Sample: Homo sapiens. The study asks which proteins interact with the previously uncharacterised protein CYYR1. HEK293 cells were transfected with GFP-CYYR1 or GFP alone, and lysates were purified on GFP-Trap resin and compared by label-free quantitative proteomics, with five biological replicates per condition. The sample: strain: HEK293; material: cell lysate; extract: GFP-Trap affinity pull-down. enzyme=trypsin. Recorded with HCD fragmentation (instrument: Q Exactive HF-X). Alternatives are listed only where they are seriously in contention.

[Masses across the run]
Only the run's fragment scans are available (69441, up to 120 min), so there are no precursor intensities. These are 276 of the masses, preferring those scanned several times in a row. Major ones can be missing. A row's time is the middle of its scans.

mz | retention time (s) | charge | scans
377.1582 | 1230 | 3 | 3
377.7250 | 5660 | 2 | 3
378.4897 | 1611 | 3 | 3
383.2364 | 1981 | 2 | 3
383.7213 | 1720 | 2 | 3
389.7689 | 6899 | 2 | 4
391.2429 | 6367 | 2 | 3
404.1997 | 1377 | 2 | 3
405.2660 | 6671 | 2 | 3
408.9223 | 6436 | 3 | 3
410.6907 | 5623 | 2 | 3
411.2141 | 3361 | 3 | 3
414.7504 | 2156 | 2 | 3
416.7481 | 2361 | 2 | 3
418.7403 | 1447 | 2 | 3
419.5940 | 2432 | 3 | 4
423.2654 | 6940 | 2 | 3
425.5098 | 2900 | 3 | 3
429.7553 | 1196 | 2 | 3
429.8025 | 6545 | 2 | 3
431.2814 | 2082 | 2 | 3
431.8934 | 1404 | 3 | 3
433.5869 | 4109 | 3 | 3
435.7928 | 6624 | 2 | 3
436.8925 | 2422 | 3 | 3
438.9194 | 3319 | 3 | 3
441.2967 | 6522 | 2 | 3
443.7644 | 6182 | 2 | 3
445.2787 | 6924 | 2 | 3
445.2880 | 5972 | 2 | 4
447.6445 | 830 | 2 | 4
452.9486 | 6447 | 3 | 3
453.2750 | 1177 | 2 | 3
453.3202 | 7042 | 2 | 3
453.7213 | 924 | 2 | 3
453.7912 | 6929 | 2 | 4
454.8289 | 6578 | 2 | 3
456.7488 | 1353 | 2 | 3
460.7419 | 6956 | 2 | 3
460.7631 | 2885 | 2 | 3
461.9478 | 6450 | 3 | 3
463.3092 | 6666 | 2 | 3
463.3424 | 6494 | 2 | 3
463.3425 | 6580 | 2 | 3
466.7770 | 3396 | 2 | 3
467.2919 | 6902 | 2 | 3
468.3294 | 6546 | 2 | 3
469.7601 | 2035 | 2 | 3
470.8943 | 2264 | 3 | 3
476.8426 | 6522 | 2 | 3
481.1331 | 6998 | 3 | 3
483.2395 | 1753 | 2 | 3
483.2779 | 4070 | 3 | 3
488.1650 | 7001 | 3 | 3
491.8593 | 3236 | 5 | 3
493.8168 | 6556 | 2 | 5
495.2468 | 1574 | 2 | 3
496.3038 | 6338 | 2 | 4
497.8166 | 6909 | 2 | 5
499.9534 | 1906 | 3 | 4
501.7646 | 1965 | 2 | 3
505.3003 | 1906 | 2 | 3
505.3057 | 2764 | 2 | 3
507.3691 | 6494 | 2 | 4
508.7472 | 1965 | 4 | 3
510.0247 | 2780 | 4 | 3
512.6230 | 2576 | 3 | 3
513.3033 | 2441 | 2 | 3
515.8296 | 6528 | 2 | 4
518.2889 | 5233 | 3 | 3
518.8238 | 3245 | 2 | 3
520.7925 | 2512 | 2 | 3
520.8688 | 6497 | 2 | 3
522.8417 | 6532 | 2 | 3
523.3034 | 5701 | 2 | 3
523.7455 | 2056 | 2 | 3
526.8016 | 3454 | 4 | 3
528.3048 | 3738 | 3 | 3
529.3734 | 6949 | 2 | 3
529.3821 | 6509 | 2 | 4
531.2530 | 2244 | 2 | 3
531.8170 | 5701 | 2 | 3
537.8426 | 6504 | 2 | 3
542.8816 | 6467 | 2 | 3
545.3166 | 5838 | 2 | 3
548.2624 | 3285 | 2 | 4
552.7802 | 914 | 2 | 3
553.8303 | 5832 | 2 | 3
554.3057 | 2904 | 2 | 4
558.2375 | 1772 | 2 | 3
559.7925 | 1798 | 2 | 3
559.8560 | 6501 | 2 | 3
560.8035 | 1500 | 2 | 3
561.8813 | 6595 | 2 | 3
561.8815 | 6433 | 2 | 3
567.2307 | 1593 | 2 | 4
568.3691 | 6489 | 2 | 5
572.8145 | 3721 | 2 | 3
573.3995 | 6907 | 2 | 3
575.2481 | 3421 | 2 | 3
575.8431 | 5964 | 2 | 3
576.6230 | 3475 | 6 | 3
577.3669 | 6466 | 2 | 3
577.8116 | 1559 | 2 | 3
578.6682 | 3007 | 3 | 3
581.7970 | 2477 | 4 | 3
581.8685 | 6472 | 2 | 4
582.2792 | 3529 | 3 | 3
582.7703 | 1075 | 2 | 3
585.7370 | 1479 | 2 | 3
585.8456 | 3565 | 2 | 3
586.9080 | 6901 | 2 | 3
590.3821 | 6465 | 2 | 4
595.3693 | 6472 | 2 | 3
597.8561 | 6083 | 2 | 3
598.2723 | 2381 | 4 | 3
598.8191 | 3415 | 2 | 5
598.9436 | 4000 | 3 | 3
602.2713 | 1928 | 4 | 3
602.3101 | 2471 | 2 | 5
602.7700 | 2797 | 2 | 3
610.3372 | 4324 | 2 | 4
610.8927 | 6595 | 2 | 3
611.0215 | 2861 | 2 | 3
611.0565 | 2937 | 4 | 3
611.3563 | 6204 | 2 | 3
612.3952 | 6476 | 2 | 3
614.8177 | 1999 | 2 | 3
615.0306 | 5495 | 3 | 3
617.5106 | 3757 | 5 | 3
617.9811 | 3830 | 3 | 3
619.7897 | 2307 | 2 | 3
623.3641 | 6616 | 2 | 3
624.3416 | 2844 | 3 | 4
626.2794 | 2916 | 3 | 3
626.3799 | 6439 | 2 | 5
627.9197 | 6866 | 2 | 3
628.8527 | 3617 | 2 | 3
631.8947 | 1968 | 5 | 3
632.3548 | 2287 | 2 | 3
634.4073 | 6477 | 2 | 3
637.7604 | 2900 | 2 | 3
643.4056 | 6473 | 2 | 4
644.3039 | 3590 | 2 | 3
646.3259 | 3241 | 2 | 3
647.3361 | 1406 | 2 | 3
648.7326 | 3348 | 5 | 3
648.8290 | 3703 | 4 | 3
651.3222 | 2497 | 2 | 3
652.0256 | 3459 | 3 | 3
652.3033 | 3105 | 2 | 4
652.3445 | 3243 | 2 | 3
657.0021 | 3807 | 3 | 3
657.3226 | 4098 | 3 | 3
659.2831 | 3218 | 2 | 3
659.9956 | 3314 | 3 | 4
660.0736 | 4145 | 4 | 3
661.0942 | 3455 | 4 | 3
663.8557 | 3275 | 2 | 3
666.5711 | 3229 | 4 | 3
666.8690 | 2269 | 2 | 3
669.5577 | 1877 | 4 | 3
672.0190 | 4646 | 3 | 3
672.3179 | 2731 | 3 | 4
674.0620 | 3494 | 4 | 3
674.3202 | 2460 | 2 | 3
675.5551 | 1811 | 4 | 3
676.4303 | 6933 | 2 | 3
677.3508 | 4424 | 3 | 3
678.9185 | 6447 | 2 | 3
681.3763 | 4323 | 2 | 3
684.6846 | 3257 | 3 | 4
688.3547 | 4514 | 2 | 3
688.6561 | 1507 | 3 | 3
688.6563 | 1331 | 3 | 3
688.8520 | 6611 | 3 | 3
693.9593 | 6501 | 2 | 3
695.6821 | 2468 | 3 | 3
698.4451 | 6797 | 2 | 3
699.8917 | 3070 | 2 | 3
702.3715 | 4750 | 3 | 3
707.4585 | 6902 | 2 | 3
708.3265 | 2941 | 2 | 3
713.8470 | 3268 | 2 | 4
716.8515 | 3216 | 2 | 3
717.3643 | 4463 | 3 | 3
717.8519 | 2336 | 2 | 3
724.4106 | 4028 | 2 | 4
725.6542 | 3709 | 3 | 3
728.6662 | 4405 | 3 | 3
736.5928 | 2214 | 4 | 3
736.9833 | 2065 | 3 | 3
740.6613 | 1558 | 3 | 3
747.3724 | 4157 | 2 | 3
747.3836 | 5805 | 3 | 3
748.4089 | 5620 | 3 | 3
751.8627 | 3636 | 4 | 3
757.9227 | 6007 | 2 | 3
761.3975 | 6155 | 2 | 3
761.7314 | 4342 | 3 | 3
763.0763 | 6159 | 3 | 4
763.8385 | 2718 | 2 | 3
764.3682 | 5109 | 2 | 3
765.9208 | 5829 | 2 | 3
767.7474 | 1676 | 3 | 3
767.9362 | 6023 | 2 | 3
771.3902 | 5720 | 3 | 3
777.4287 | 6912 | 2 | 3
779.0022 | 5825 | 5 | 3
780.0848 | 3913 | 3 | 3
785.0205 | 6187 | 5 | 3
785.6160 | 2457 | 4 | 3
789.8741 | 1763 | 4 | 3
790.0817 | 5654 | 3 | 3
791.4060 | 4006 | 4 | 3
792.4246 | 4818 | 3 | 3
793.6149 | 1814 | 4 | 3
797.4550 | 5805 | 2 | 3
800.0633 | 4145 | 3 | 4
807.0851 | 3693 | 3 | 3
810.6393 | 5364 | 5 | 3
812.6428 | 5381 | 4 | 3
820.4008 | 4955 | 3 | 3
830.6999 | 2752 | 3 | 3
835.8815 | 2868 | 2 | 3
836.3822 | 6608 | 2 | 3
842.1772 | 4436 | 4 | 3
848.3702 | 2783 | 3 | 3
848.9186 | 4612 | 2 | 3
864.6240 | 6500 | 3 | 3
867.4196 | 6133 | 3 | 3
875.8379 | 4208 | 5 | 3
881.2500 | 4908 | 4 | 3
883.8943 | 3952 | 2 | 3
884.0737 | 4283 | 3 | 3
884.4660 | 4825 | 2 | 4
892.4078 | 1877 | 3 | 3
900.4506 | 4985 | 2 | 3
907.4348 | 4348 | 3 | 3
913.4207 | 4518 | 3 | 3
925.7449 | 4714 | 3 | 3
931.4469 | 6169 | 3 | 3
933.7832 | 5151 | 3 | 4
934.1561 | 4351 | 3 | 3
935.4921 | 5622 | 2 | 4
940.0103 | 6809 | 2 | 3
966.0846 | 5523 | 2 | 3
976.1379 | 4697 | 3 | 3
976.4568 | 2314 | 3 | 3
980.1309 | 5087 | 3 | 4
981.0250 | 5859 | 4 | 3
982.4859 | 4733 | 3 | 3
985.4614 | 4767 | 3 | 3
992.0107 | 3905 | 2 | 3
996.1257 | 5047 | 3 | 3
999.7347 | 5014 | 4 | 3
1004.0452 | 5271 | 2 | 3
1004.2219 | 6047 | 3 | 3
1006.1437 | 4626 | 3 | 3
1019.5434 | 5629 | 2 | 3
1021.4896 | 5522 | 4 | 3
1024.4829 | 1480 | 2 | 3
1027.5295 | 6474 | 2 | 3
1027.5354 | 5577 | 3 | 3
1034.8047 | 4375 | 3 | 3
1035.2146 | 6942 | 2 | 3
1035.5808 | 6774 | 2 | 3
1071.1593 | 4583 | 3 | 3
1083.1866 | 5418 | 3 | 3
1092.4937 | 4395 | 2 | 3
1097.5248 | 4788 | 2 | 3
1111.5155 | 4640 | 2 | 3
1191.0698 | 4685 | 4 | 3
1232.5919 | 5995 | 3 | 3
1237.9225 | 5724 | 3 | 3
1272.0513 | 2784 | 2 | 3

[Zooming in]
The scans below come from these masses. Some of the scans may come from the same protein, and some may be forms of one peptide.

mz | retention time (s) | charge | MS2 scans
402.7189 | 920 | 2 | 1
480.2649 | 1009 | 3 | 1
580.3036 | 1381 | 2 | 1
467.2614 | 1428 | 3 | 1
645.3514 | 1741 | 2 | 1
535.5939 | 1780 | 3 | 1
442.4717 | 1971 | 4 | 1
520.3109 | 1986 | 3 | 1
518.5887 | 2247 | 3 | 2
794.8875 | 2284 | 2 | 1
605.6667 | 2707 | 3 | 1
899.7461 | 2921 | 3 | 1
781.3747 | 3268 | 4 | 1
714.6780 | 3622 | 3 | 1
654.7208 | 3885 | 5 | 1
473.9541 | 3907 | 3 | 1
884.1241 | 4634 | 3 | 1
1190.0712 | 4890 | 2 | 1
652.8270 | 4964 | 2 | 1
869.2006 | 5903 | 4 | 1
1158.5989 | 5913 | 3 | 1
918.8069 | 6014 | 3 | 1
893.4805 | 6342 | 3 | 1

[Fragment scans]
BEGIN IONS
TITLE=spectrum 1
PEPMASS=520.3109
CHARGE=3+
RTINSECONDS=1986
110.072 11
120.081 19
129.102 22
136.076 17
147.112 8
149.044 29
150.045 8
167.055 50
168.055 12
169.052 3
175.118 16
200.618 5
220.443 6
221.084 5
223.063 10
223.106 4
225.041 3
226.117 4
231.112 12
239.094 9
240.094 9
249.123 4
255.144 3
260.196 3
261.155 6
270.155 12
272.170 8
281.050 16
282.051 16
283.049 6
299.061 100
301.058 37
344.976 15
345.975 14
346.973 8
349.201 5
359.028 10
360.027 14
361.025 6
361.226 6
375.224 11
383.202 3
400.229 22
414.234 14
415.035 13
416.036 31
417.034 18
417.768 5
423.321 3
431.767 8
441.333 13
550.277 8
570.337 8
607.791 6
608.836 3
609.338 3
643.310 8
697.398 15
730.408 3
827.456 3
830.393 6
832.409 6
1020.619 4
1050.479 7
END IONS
Peptide: RRPEPIIPVTQPR
Probability correct: 99%
Source protein: Symplekin (SYMPK, Q92797)
Identified fragments: 175.118 (y1 +R), 272.170 (y2 +P), 400.229 (y3 +Q), 200.618 (y3++), 697.398 (y6 +PVT), 349.201 (y6++), 1020.619 (y9 +PII), 270.155 (b4++), 375.224 (b6++ +PI), 431.767 (b7++ +I), 255.144 (y2-NH3), 383.202 (y3-NH3)

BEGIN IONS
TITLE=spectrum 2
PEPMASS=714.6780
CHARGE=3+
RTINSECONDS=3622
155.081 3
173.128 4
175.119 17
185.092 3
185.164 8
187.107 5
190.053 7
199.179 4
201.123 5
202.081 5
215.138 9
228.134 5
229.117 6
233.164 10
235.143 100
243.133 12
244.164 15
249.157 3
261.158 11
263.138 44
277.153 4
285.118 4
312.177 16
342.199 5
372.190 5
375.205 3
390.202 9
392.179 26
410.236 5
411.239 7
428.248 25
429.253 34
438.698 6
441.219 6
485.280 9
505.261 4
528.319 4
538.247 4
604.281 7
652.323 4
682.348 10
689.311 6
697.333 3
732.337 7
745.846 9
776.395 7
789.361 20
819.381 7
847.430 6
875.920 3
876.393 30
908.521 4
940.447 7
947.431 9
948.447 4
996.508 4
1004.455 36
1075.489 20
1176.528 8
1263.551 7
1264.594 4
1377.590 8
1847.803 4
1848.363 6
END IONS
Peptide: YVELFLNSTAGASGGAYEHR
Probability correct: 99%
Source protein: Heterogeneous nuclear ribonucleoprotein H (HNRNPH1, P31943)
Identified fragments: 175.119 (y1 +R), 312.177 (y2 +H), 441.219 (y3 +E), 604.281 (y4 +Y), 732.337 (y6 +GA), 789.361 (y7 +G), 876.393 (y8 +S), 438.698 (y8++), 947.431 (y9 +A), 1004.455 (y10 +G), 1075.489 (y11 +A), 538.247 (y11++), 1176.528 (y12 +T), 1263.551 (y13 +S), 1377.590 (y14 +N), 689.311 (y14++), 745.846 (y15++ +L), 819.381 (y16++ +F), 875.920 (y17++ +L), 940.447 (y18++ +E), 263.138 (b2 +YV), 392.179 (b3 +E), 505.261 (b4 +L), 652.323 (b5 +F), 235.143 (a2), 201.123 (int VE-CO), 202.081 (int NS), 215.138 (int EL-CO), 228.134 (int LN), 229.117 (int VE), 233.164 (int LF-CO), 243.133 (int EL), 261.158 (int LF), 342.199 (int VEL), 372.190 (int ELF-H2O), 390.202 (int ELF)

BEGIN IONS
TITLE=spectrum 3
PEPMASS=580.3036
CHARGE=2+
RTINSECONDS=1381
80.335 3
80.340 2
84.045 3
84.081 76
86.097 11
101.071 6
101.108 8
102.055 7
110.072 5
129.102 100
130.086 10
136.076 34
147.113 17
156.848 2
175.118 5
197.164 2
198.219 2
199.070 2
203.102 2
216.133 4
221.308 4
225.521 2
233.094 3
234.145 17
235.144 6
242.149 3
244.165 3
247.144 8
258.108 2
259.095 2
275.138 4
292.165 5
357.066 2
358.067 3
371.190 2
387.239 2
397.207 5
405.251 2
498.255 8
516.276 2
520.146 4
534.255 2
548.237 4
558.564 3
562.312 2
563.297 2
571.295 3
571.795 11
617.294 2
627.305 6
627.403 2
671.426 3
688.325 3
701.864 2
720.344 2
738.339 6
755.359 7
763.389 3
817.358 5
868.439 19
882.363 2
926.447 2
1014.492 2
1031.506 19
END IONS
Peptide: KYLQETYSK
Probability correct: 99%
Source protein: Ubiquitin-conjugating enzyme E2 C (UBE2C, O00762)
Identified fragments: 147.113 (y1 +K), 234.145 (y2 +S), 397.207 (y3 +Y), 498.255 (y4 +T), 627.305 (y5 +E), 755.359 (y6 +Q), 868.439 (y7 +L), 1031.506 (y8 +Y), 292.165 (b2 +KY), 405.251 (b3 +L), 763.389 (b6 +QET), 926.447 (b7 +Y), 129.102 (y1-H2O), 130.086 (y1-NH3), 216.133 (y2-H2O), 738.339 (y6-NH3), 275.138 (b2-NH3), 387.239 (b3-H2O), 516.276 (b4-NH3), 101.108 (a1), 571.295 (parent-H2O++), 571.795 (parent-NH3++), 242.149 (int LQ), 258.108 (int QE), 371.190 (int LQE), 534.255 (int YLQE), 84.045 (immonium E-H2O), 84.081 (immonium K-NH3), 86.097 (immonium L/I), 101.071 (immonium Q), 102.055 (immonium E), 136.076 (immonium Y)

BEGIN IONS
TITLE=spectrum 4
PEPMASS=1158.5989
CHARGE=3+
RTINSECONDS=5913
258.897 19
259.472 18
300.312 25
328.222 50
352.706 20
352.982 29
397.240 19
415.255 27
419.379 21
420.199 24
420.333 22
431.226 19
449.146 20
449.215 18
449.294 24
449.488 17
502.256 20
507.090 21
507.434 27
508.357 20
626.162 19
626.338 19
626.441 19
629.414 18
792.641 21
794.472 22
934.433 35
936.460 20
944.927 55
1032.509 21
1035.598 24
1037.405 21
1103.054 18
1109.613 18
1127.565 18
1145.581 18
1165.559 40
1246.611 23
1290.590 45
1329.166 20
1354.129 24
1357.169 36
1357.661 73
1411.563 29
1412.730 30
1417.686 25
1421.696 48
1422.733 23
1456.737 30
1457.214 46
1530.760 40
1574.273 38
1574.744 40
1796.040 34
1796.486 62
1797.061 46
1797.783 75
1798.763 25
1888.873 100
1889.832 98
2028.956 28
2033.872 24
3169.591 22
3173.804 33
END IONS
Peptide: TLLSFAQGDVITLLIPEEKDGWLYGEHDVSK
Probability correct: 60%
Lower-ranked matches: something unlisted - 40%
Source protein: BAR/IMD domain-containing adapter protein 2-like 1 (BAIAP2L1, Q9UHR4), if the peptide is right
Identified fragments: 934.433 (y8), 1290.590 (y11 +GWL), 1888.873 (y16), 944.927 (y16++), 1357.169 (y24++), 1456.737 (y26++ +AQ), 328.222 (b3 +TLL), 415.255 (b4 +S), 1412.730 (y25-NH3++), 397.240 (b4-H2O), 1357.661 (y24++ M+1)

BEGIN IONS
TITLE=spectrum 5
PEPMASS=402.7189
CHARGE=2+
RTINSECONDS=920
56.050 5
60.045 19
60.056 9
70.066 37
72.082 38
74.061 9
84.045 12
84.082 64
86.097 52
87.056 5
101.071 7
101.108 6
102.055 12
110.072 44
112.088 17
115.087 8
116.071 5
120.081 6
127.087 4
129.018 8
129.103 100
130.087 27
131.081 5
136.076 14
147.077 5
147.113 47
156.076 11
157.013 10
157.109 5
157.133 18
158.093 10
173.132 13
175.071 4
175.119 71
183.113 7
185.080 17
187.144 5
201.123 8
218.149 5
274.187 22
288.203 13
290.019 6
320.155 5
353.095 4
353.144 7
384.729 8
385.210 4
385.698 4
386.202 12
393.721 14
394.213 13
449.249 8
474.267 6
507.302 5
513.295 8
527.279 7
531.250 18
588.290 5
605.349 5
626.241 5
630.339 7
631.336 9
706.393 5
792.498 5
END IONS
Peptide: SSRAEVR
Probability correct: 95%
Source protein: Heterogeneous nuclear ribonucleoprotein H (HNRNPH1, P31943) (or a close relative)
Identified fragments: 175.119 (y1 +R), 274.187 (y2 +V), 474.267 (y4 +AE), 175.071 (b2 +SS), 531.250 (b5 +RAE), 157.109 (y1-H2O), 158.093 (y1-NH3), 386.202 (y3-NH3), 60.045 (a1), 147.077 (a2), 72.082 (immonium V), 84.045 (immonium E-H2O), 102.055 (immonium E), 112.088 (immonium R-NH3)

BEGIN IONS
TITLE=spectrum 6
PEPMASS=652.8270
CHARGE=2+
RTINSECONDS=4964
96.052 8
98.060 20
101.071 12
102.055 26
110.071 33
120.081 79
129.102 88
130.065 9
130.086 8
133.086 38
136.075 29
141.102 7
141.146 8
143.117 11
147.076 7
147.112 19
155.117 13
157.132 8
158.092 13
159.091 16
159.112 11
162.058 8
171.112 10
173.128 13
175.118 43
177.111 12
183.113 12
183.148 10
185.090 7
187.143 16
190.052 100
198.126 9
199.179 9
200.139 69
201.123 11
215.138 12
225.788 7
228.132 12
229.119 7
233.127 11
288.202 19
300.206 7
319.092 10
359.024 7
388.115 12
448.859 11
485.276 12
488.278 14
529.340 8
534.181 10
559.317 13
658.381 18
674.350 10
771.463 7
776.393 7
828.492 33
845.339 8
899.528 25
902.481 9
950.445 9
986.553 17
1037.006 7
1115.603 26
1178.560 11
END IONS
Peptide: (ac)-M(ox)ESAGLEQLLR
Probability correct: 99%
Source protein: Importin-4 (IPO4, Q8TEX9)
Identified fragments: 175.118 (y1 +R), 288.202 (y2 +L), 529.340 (y4 +QL), 658.381 (y5 +E), 771.463 (y6 +L), 828.492 (y7 +G), 899.528 (y8 +A), 986.553 (y9 +S), 1115.603 (y10 +E), 190.052 (b1 +(ac)-M(ox)), 319.092 (b2 +E), 534.181 (b5 +SAG), 158.092 (y1-NH3), 485.276 (y9-NH3++), 388.115 (b3-H2O), 162.058 (a1), 101.071 (immonium Q), 102.055 (immonium E)

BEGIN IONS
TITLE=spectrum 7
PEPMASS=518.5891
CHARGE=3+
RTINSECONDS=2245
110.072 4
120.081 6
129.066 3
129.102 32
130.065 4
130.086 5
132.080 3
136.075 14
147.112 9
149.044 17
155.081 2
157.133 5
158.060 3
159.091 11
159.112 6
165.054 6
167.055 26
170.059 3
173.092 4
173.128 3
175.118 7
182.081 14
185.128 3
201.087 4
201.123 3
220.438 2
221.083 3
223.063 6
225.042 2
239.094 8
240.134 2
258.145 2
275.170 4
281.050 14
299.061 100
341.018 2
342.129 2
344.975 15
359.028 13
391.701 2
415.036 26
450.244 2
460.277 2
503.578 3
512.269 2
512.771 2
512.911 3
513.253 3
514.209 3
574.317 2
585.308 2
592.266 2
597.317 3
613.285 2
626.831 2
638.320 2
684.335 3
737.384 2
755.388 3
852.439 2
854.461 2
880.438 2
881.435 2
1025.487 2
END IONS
Peptide: WDKDEYEKLAEK
Probability correct: 90%
Source protein: Zinc finger matrin-type protein 2 (ZMAT2, Q96NC0)
Identified fragments: 147.112 (y1 +K), 460.277 (y4 +LAE), 626.831 (y10++), 684.335 (y11++ +D), 129.102 (y1-H2O), 130.086 (y1-NH3), 258.145 (y2-H2O), 512.911 (parent-NH3+++), 136.075 (immonium Y), 159.091 (immonium W)

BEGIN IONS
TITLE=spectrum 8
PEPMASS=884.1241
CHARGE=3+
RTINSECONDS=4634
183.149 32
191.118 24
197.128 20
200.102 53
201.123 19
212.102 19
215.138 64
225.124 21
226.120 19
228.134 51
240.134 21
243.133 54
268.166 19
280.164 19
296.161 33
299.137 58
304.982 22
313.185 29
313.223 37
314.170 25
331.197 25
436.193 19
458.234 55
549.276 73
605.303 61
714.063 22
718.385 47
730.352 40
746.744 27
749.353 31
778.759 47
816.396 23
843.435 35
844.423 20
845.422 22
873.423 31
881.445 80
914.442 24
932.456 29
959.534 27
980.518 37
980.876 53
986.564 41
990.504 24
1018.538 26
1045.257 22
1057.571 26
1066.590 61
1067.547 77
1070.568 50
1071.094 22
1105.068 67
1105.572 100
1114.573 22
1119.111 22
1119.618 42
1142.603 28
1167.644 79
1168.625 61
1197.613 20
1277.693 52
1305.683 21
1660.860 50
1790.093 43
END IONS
Peptide: ELAQPSGGHLPQASPISVYLFPGER
Probability correct: 90%
Source protein: Autophagy-related protein 2 homolog A (ATG2A, Q2TAZ0)
Identified fragments: 458.234 (y4), 605.303 (y5 +F), 718.385 (y6 +L), 881.445 (y7 +Y), 980.518 (y8 +V), 1067.547 (y9 +S), 1277.693 (y11 +PI), 1660.860 (y15), 1105.068 (y21++), 243.133 (b2 +EL), 314.170 (b3 +A), 990.504 (b10), 225.124 (b2-H2O), 296.161 (b3-H2O), 215.138 (a2), 313.185 (int LAQ), 436.193 (int PSGGH), 549.276 (int PSGGHL), 1105.572 (y21++ M+1)

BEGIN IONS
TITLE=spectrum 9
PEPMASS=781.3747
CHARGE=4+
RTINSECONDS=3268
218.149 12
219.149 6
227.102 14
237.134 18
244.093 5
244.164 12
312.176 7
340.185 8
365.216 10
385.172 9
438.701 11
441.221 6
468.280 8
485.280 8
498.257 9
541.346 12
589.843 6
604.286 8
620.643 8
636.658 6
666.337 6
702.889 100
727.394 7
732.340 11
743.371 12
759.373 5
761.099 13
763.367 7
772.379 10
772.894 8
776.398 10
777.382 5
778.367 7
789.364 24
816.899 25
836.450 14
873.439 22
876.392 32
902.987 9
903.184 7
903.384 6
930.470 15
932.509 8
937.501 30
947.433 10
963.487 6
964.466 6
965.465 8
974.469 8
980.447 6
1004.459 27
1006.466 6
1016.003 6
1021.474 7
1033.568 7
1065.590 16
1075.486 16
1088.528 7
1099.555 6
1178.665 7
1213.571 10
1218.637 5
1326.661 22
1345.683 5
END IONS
Compared with scan 2, the neutral mass is about 980.46 Da heavier. The peaks in common include scan 2's y4, y6, y7, y8, y8++, y9, y10 and y11.
Peptide: DKANMQHRYVELFLNSTAGASGGAYEHR
Probability correct: 90%
Source protein: Heterogeneous nuclear ribonucleoprotein H (HNRNPH1, P31943)
Identified fragments: 312.176 (y2 +HR), 441.221 (y3 +E), 604.286 (y4 +Y), 732.340 (y6 +GA), 789.364 (y7 +G), 876.392 (y8 +S), 438.701 (y8++), 947.433 (y9 +A), 1004.459 (y10 +G), 1075.486 (y11 +A), 743.371 (b12++), 816.899 (b13++ +F), 873.439 (b14++ +L), 930.470 (b15++ +N), 620.643 (b15+++), 1088.528 (b19++), 227.102 (b2-NH3), 965.465 (b16-NH3++), 1016.003 (b17-NH3++)
Probably mixed in: SAPELKTGISDVFAK, 2+, precursor 781.92. Ions: 218.149 (y2), 365.216 (y3), 385.172 (b4), 498.257 (b5), 727.394 (b7), 836.450 (y8), 937.501 (y9), 1065.590 (y10), 1099.555 (b11)

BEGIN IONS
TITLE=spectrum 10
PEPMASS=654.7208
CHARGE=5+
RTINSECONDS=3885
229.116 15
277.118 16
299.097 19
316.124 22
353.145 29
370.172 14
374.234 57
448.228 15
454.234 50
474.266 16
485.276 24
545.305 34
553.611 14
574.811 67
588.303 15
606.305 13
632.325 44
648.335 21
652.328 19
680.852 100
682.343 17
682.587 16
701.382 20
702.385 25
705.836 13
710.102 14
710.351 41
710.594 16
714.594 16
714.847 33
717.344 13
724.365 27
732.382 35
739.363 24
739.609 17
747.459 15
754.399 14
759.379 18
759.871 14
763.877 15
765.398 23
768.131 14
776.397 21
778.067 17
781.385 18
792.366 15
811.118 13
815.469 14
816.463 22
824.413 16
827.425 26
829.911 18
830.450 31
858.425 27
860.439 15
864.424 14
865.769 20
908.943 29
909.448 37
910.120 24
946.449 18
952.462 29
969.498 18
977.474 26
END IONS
Peptide: SNNVEMDWVLKHTGPNSPDTANDGFVRLR
Probability correct: 99%
Source protein: Heterogeneous nuclear ribonucleoprotein H (HNRNPH1, P31943)
Identified fragments: 747.459 (y6), 374.234 (y6++), 574.811 (y10++), 632.325 (y11++ +D), 680.852 (y12++ +P), 454.234 (y12+++), 724.365 (y13++ +S), 781.385 (y14++ +N), 829.911 (y15++ +P), 553.611 (y15+++), 858.425 (y16++ +G), 908.943 (y17++ +T), 606.305 (y17+++), 977.474 (y18++ +H), 732.382 (y20+++ +LK), 765.398 (y21+++ +V), 827.425 (y22+++ +W), 865.769 (y23+++ +D), 909.448 (y24+++ +M), 952.462 (y25+++ +E), 316.124 (b3 +SNN), 299.097 (b3-NH3), 946.449 (b17-H2O++), 229.116 (int VE), 370.172 (int TGPN)

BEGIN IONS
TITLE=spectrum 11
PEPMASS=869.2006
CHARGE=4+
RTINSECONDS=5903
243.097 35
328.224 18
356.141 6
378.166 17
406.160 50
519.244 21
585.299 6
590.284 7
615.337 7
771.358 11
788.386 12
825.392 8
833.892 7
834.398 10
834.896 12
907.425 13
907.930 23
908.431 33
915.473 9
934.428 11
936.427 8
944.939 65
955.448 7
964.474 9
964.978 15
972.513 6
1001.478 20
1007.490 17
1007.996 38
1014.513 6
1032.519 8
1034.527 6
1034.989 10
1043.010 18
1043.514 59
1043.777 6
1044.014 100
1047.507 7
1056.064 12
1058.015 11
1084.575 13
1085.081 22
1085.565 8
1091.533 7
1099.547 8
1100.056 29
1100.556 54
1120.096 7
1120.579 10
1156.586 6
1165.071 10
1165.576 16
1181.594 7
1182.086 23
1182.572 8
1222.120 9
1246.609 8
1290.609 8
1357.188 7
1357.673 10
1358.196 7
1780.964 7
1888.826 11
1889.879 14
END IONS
Peptide: TLLSFAQGDVITLLIPEEKDGWLYGEHDVSK
Probability correct: 90%
Source protein: BAR/IMD domain-containing adapter protein 2-like 1 (BAIAP2L1, Q9UHR4)
Identified fragments: 585.299 (y5), 771.358 (y7 +GE), 934.428 (y8 +Y), 1047.507 (y9 +L), 1290.609 (y11 +GW), 944.939 (y16++), 1001.478 (y17++ +I), 1058.015 (y18++ +L), 1165.071 (y20++ +TL), 1357.188 (y24++), 328.224 (b3 +TLL), 1032.519 (b10), 936.427 (y16-NH3++), 1156.586 (y20-NH3++), 915.473 (b9-H2O), 1014.513 (b10-H2O), 1165.576 (y20++ M+1)

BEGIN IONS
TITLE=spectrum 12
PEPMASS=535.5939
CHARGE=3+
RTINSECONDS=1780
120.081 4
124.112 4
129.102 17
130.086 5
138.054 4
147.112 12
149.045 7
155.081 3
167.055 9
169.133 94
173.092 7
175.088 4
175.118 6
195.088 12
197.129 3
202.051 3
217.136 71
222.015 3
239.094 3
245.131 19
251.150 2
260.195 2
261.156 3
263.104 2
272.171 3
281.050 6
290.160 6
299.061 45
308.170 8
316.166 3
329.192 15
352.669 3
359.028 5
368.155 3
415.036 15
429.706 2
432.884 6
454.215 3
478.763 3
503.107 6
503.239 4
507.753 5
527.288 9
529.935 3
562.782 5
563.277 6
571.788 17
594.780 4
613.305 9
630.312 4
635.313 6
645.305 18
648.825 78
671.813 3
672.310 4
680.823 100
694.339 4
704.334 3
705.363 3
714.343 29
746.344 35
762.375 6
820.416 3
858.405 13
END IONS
Peptide: LMAM(ox)QRPGPYDRPG
Probability correct: 99%
Source protein: Heterogeneous nuclear ribonucleoprotein H (HNRNPH1, P31943) (or a close relative)
Identified fragments: 173.092 (y2 +PG), 329.192 (y3 +R), 704.334 (y6 +PYD), 352.669 (y6++), 858.405 (y8 +PG), 429.706 (y8++), 507.753 (y9++ +R), 571.788 (y10++ +Q), 645.305 (y11++ +M(ox)), 680.823 (y12++ +A), 454.215 (y12+++), 746.344 (y13++ +M), 245.131 (b2 +LM), 316.166 (b3 +A), 155.081 (y2-H2O), 562.782 (y10-H2O++), 563.277 (y10-NH3++), 613.305 (y11-CH4SO++), 648.825 (y12-CH4SO++), 671.813 (y12-H2O++), 672.310 (y12-NH3++), 714.343 (y13-CH4SO++), 217.136 (a2), 503.239 (int AM(ox)QR)

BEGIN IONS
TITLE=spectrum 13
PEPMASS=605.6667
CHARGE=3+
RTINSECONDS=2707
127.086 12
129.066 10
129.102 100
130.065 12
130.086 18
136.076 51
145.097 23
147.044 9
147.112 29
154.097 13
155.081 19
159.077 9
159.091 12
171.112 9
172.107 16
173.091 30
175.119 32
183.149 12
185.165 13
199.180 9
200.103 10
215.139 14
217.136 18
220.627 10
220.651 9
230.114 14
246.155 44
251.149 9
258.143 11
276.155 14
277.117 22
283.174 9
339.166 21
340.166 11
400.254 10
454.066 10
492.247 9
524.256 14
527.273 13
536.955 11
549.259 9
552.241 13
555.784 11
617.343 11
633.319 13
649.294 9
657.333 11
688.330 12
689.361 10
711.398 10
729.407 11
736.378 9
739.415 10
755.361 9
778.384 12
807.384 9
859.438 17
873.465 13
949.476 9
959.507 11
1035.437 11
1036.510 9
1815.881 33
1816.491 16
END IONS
Peptide: TAVKELSVQNQDLIEK
Probability correct: 99%
Source protein: Centrosomal protein of 85 kDa (CEP85, Q6P2H3)
Identified fragments: 147.112 (y1 +K), 276.155 (y2 +E), 617.343 (y5 +DLI), 859.438 (y7 +NQ), 173.091 (b2 +TA), 400.254 (b4 +VK), 729.407 (b7 +ELS), 657.333 (b12++), 129.102 (y1-H2O), 130.086 (y1-NH3), 258.143 (y2-H2O), 130.065 (y2-NH3++), 155.081 (b2-H2O), 711.398 (b7-H2O), 527.273 (b10-NH3++), 145.097 (a2)

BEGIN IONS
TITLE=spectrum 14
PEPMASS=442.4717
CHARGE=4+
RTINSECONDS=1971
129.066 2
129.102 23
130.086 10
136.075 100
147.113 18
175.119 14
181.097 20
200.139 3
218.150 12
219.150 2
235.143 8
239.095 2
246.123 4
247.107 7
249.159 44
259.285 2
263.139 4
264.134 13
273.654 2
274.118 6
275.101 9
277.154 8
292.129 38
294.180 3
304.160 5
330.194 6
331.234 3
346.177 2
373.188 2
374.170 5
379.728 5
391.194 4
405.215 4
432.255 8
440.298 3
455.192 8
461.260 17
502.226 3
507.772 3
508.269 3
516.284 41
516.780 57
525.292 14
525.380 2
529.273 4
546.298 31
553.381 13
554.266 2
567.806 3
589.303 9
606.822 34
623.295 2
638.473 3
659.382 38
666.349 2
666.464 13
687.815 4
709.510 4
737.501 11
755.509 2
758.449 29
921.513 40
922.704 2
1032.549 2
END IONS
Peptide: DRETMGHRYVEVFK
Probability correct: 80%
Lower-ranked matches: something unlisted - 20%
Source protein: Heterogeneous nuclear ribonucleoprotein H (HNRNPH1, P31943) (or a close relative), if the peptide is right
Identified fragments: 147.113 (y1 +K), 294.180 (y2 +F), 567.806 (y9++), 502.226 (b4), 623.295 (b10++), 687.815 (b11++ +E), 129.102 (y1-H2O), 130.086 (y1-NH3), 277.154 (y2-NH3), 136.075 (immonium Y)
Probably mixed in: IYQYVINKER, 3+, precursor 442.58. Ions: 175.119 (y1), 304.160 (y2), 405.215 (b3), 432.255 (y3), 546.298 (y4), 659.382 (y5), 758.449 (y6), 921.513 (y7)

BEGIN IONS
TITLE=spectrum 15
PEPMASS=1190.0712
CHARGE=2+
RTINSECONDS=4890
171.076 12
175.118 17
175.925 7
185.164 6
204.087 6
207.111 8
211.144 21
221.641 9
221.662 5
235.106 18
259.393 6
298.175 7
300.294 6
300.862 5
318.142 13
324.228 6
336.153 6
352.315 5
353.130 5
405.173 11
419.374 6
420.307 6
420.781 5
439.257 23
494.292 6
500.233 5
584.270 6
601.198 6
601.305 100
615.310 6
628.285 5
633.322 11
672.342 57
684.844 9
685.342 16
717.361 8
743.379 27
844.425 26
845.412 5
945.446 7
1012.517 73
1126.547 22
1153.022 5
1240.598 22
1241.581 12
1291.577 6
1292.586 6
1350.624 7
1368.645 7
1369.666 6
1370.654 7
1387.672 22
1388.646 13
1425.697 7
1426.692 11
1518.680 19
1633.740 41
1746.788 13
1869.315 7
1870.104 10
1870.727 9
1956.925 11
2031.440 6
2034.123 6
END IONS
Peptide: AYTSPLIDMFNNPATAAPNSQR
Probability correct: 99%
Source protein: BAR/IMD domain-containing adapter protein 2-like 1 (BAIAP2L1, Q9UHR4)
Identified fragments: 175.118 (y1 +R), 601.305 (y5), 672.342 (y6 +A), 743.379 (y7 +A), 844.425 (y8 +T), 1012.517 (y10 +PA), 1126.547 (y11 +N), 1240.598 (y12 +N), 1387.672 (y13 +F), 1633.740 (y15 +DM), 1746.788 (y16 +I), 1956.925 (y18 +PL), 235.106 (b2 +AY), 336.153 (b3 +T), 633.322 (b6 +SPL), 584.270 (y5-NH3), 1369.666 (y13-H2O), 1370.654 (y13-NH3), 685.342 (y13-H2O++), 318.142 (b3-H2O), 405.173 (b4-H2O), 615.310 (b6-H2O), 1350.624 (b12-NH3), 1518.680 (b14-NH3), 207.111 (a2), 211.144 (int PL), 298.175 (int SPL), 324.228 (int PLI), 439.257 (int PLID), 717.361 (int PLIDMF)

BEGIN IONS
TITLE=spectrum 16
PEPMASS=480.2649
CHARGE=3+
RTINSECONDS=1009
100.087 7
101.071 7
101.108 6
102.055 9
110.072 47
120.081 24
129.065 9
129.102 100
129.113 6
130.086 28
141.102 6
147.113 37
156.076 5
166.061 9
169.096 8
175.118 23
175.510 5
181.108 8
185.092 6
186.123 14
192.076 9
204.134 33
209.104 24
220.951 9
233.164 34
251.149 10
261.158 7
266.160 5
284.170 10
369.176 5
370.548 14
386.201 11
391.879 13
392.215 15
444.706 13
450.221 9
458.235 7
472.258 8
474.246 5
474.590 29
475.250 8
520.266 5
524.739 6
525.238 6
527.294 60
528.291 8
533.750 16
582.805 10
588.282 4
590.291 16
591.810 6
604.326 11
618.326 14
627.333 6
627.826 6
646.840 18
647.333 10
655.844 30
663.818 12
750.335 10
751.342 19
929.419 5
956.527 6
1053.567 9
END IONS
Peptide: KGAEPSGGAARGPVGK
Probability correct: 99%
Source protein: Ubiquitin-conjugating enzyme E2 C (UBE2C, O00762)
Identified fragments: 147.113 (y1 +K), 204.134 (y2 +G), 956.527 (y11), 1053.567 (y12 +P), 527.294 (y12++), 591.810 (y13++ +E), 627.333 (y14++ +A), 655.844 (y15++ +G), 186.123 (b2 +KG), 386.201 (b4 +AE), 520.266 (b12++), 618.326 (b14++ +PV), 646.840 (b15++ +G), 129.102 (y1-H2O), 130.086 (y1-NH3), 582.805 (y13-H2O++), 647.333 (y15-NH3++), 169.096 (b2-NH3), 120.081 (b3-H2O++), 369.176 (b4-NH3), 185.092 (b4-NH3++), 101.108 (a1), 474.590 (parent-NH3+++), 101.071 (int GA-CO), 129.065 (int GA), 102.055 (immonium E), 129.113 (immonium R)

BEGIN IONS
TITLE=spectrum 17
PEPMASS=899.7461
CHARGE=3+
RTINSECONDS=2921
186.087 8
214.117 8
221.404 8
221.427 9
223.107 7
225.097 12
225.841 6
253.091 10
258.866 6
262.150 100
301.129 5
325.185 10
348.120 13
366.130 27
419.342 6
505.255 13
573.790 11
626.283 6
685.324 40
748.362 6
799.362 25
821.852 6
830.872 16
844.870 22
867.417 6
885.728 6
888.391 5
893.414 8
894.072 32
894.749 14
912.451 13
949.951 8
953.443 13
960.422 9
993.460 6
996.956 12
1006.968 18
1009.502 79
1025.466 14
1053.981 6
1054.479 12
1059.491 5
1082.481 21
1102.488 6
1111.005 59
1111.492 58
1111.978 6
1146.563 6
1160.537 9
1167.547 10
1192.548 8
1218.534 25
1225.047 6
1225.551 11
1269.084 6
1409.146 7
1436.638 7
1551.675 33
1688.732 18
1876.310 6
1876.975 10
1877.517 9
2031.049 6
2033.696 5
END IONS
Peptide: ANMGVSREDVTFEDHPLNPNPDSR
Probability correct: 90%
Source protein: TBC1 domain family member 13 (TBC1D13, Q9NVG8)
Identified fragments: 262.150 (y2 +SR), 685.324 (y6), 799.362 (y7 +N), 912.451 (y8 +L), 1009.502 (y9 +P), 505.255 (y9++), 1146.563 (y10 +H), 573.790 (y10++), 186.087 (b2 +AN), 960.422 (b9), 1059.491 (b10 +V), 1160.537 (b11 +T), 1436.638 (b13 +FE), 1551.675 (b14 +D), 1688.732 (b15 +H), 844.870 (b15++), 949.951 (b17++ +PL), 1006.968 (b18++ +N), 1218.534 (b22++), 894.072 (parent-NH3+++), 225.097 (int DH-CO), 253.091 (int DH), 325.185 (int PLN)

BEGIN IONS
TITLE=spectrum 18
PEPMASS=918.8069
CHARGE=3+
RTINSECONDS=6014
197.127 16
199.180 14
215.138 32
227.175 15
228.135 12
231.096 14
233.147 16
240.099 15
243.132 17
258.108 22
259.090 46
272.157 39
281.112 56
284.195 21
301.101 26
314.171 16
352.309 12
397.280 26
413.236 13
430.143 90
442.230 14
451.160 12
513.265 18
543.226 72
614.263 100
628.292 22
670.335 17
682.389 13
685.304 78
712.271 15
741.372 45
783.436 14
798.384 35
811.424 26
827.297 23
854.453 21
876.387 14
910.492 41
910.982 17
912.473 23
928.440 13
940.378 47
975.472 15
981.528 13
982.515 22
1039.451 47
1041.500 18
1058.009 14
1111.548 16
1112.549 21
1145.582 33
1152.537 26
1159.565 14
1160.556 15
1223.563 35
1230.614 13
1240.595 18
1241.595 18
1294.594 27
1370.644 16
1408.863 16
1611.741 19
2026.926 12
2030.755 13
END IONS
Peptide: AIEQADLLQEEAETPRSVLEEIGLT
Probability correct: 90%
Source protein: AP-1 complex subunit sigma-2 (AP1S2, P56377)
Identified fragments: 233.147 (y2 +LT), 314.171 (b3 +AIE), 442.230 (b4 +Q), 513.265 (b5 +A), 628.292 (b6 +D), 741.372 (b7 +L), 854.453 (b8 +L), 982.515 (b9 +Q), 1111.548 (b10 +E), 1240.595 (b11 +E), 215.138 (y2-H2O), 272.157 (y3-H2O), 1112.549 (y20-H2O++), 1223.563 (b11-NH3), 1294.594 (b12-NH3), 284.195 (int IGL), 413.236 (int ADLL), 1241.595 (b11 M+1)

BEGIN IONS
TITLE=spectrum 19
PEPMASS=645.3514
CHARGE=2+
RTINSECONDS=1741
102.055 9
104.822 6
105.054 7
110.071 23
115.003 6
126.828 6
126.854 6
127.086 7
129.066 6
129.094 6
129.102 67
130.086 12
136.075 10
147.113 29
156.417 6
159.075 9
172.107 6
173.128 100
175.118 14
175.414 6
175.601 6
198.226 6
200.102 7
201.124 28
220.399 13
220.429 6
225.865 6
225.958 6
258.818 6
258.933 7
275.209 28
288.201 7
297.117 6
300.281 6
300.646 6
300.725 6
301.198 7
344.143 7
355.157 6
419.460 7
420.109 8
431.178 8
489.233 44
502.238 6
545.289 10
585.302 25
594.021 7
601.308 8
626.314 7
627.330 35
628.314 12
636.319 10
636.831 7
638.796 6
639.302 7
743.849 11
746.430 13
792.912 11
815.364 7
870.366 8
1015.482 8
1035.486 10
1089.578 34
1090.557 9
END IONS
Peptide: TVHGPDAHVTKK
Probability correct: 90%
Source protein: Zinc finger protein GLI2 (GLI2, P10070)
Identified fragments: 147.113 (y1 +K), 275.209 (y2 +K), 1089.578 (y10), 545.289 (y10++), 201.124 (b2 +TV), 815.364 (b8), 1015.482 (b10 +VT), 129.102 (y1-H2O), 130.086 (y1-NH3), 173.128 (a2), 636.831 (parent-NH3++), 110.071 (immonium H)

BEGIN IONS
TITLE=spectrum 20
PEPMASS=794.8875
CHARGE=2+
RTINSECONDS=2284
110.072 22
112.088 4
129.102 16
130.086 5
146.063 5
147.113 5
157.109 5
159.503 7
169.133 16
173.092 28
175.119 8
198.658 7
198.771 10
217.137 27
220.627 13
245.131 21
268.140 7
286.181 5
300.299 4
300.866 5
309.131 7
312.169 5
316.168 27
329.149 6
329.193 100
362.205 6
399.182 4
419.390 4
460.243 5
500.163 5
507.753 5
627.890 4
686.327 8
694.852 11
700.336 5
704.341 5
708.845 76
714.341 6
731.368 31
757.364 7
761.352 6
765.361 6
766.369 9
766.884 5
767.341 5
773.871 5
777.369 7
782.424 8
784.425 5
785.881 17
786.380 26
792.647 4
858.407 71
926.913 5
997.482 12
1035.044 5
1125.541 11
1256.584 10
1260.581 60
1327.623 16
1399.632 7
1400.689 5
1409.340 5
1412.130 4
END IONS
Against scan 12, this peptide measures about 16.00 Da lighter. Shared peaks include scan 12's b2, b3, y2, y3, y8 and y9++.
Peptide: LMAMQRPGPYDRPG
Probability correct: 99%
Source protein: Heterogeneous nuclear ribonucleoprotein H (HNRNPH1, P31943) (or a close relative)
Identified fragments: 173.092 (y2 +PG), 329.193 (y3 +R), 761.352 (y7), 858.407 (y8 +P), 507.753 (y9++ +R), 245.131 (b2 +LM), 316.168 (b3 +A), 731.368 (b6 +MQR), 1260.581 (b11), 708.845 (b12++ +R), 757.364 (b13++ +P), 312.169 (y3-NH3), 686.327 (y6-H2O), 997.482 (y9-NH3), 1125.541 (y10-NH3), 1256.584 (y11-NH3), 1327.623 (y12-NH3), 714.341 (b6-NH3), 700.336 (b12-NH3++), 217.137 (a2), 785.881 (parent-H2O++), 786.380 (parent-NH3++), 112.088 (immonium R-NH3)

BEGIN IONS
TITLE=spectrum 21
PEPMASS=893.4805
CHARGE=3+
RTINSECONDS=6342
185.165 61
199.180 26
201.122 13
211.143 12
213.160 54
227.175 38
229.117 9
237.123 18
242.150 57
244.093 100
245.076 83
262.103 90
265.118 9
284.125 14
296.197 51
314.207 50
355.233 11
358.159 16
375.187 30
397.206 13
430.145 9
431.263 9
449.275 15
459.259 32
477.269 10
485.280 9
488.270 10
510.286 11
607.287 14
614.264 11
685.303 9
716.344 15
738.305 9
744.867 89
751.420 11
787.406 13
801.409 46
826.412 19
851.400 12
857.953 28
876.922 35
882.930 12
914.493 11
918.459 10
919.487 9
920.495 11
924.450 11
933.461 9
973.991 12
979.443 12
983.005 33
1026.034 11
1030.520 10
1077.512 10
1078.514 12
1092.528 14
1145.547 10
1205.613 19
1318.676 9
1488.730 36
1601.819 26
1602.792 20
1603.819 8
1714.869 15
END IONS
Peptide: IVTYPGELLLQGVHDDVDIILLQD
Probability correct: 90%
Source protein: Costars family protein ABRACL (ABRACL, Q9P1F3)
Identified fragments: 262.103 (y2 +QD), 375.187 (y3 +L), 488.270 (y4 +L), 213.160 (b2 +IV), 314.207 (b3 +T), 477.269 (b4 +Y), 983.005 (b18++), 244.093 (y2-H2O), 245.076 (y2-NH3), 358.159 (y3-NH3), 296.197 (b3-H2O), 459.259 (b4-H2O), 973.991 (b18-H2O++), 185.165 (a2), 449.275 (a4), 199.180 (int LL-CO), 201.122 (int VT), 227.175 (int LL), 229.117 (int DI), 237.123 (int TY-CO), 242.150 (int LQ), 265.118 (int TY), 284.125 (int PGE), 355.233 (int LLQ), 397.206 (int PGEL)

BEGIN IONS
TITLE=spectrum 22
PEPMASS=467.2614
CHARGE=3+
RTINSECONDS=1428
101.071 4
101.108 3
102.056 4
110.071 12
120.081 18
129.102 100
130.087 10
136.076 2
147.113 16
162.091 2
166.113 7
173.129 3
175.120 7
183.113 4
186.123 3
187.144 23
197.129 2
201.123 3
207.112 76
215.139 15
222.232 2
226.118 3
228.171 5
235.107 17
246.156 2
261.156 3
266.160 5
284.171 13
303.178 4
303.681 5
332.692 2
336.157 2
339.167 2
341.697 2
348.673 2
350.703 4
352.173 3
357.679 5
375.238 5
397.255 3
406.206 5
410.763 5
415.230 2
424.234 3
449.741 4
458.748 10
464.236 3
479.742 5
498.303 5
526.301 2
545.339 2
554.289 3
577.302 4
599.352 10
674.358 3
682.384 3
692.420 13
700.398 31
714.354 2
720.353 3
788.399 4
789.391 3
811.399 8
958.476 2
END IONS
Peptide: VKTIFPHTAGSNK
Probability correct: 99%
Source protein: BAR/IMD domain-containing adapter protein 2-like 1 (BAIAP2L1, Q9UHR4)
Identified fragments: 147.113 (y1 +K), 261.156 (y2 +N), 714.354 (y7), 357.679 (y7++), 811.399 (y8 +P), 406.206 (y8++), 958.476 (y9 +F), 479.742 (y9++), 228.171 (b2 +VK), 129.102 (y1-H2O), 130.087 (y1-NH3), 348.673 (y7-H2O++), 101.108 (immonium K), 110.071 (immonium H), 120.081 (immonium F)

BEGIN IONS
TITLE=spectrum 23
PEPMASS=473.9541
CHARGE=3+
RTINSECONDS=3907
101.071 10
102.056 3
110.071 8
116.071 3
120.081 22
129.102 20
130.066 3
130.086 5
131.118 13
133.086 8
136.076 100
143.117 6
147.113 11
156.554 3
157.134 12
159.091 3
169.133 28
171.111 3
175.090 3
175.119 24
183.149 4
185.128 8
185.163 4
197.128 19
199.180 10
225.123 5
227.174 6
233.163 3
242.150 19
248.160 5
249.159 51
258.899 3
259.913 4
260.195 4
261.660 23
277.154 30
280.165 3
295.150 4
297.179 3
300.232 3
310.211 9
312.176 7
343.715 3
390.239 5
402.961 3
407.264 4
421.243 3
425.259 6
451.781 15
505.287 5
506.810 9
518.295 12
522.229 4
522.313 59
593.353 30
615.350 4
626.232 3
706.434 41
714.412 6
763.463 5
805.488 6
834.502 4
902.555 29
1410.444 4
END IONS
Peptide: YLLQPVLAPLHR
Probability correct: 99%
Source protein: Transport and Golgi organization protein 6 homolog (TANGO6, Q9C0B7)
Identified fragments: 175.119 (y1 +R), 312.176 (y2 +H), 425.259 (y3 +L), 522.313 (y4 +P), 261.660 (y4++), 593.353 (y5 +A), 297.179 (y5++), 706.434 (y6 +L), 902.555 (y8 +PV), 451.781 (y8++), 277.154 (b2 +YL), 390.239 (b3 +L), 518.295 (b4 +Q), 615.350 (b5 +P), 714.412 (b6 +V), 295.150 (y2-NH3), 505.287 (y4-NH3), 249.159 (a2), 157.134 (int LA-CO), 169.133 (int PV-CO), 185.128 (int LA), 197.128 (int PV), 199.180 (int LL-CO), 227.174 (int LL), 242.150 (int LQ), 310.211 (int PVL), 101.071 (immonium Q), 110.071 (immonium H), 136.076 (immonium Y)

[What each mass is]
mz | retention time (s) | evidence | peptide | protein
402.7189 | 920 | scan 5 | SSRAEVR | HNRNPH1 (or a close relative)
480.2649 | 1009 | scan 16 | KGAEPSGGAARGPVGK | UBE2C
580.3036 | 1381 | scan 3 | KYLQETYSK | UBE2C
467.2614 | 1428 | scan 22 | VKTIFPHTAGSNK | BAIAP2L1
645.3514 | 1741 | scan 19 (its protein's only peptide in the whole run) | TVHGPDAHVTKK | GLI2 (rests on one peptide)
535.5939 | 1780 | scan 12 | LMAM(ox)QRPGPYDRPG | HNRNPH1 (or a close relative)
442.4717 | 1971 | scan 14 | DRETMGHRYVEVFK (uncertain) | HNRNPH1 (or a close relative), if the peptide is right
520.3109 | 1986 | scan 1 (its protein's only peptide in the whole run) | RRPEPIIPVTQPR | SYMPK (rests on one peptide)
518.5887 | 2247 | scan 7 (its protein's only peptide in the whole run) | WDKDEYEKLAEK | ZMAT2 (rests on one peptide)
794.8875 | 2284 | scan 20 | LMAMQRPGPYDRPG | HNRNPH1 (or a close relative)
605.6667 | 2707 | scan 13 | TAVKELSVQNQDLIEK | CEP85
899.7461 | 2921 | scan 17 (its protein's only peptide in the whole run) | ANMGVSREDVTFEDHPLNPNPDSR | TBC1D13 (rests on one peptide)
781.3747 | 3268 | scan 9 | DKANMQHRYVELFLNSTAGASGGAYEHR | HNRNPH1
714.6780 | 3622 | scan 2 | YVELFLNSTAGASGGAYEHR | HNRNPH1
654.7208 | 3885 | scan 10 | SNNVEMDWVLKHTGPNSPDTANDGFVRLR | HNRNPH1
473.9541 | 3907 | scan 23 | YLLQPVLAPLHR | TANGO6
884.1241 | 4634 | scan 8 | ELAQPSGGHLPQASPISVYLFPGER | ATG2A
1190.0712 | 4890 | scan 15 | AYTSPLIDMFNNPATAAPNSQR | BAIAP2L1
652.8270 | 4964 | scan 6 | (ac)-M(ox)ESAGLEQLLR | IPO4
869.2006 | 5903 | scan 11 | TLLSFAQGDVITLLIPEEKDGWLYGEHDVSK | BAIAP2L1
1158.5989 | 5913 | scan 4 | TLLSFAQGDVITLLIPEEKDGWLYGEHDVSK (uncertain) | BAIAP2L1, if the peptide is right
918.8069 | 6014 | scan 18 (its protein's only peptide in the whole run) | AIEQADLLQEEAETPRSVLEEIGLT | AP1S2 (rests on one peptide)
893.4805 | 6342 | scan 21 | IVTYPGELLLQGVHDDVDIILLQD | ABRACL

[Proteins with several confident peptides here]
- Scans 2, 5, 9, 10, 12 and 20: 5 peptides of Heterogeneous nuclear ribonucleoprotein H (HNRNPH1, P31943). These scans cover residues 88-116, 186-192, 201-214 and 348-375 of its 449 residues. 2 of the peptides could also come from a close relative. Scan 14 may belong here too.
- Scans 3 and 16: 2 peptides of Ubiquitin-conjugating enzyme E2 C (UBE2C, O00762). These scans cover residues 18-33 and 164-172 of its 179 residues.
- Scans 11, 15 and 22: 3 peptides of BAR/IMD domain-containing adapter protein 2-like 1 (BAIAP2L1, Q9UHR4). These scans cover residues 292-313 and 344-387 of its 511 residues. Scan 4 may belong here too.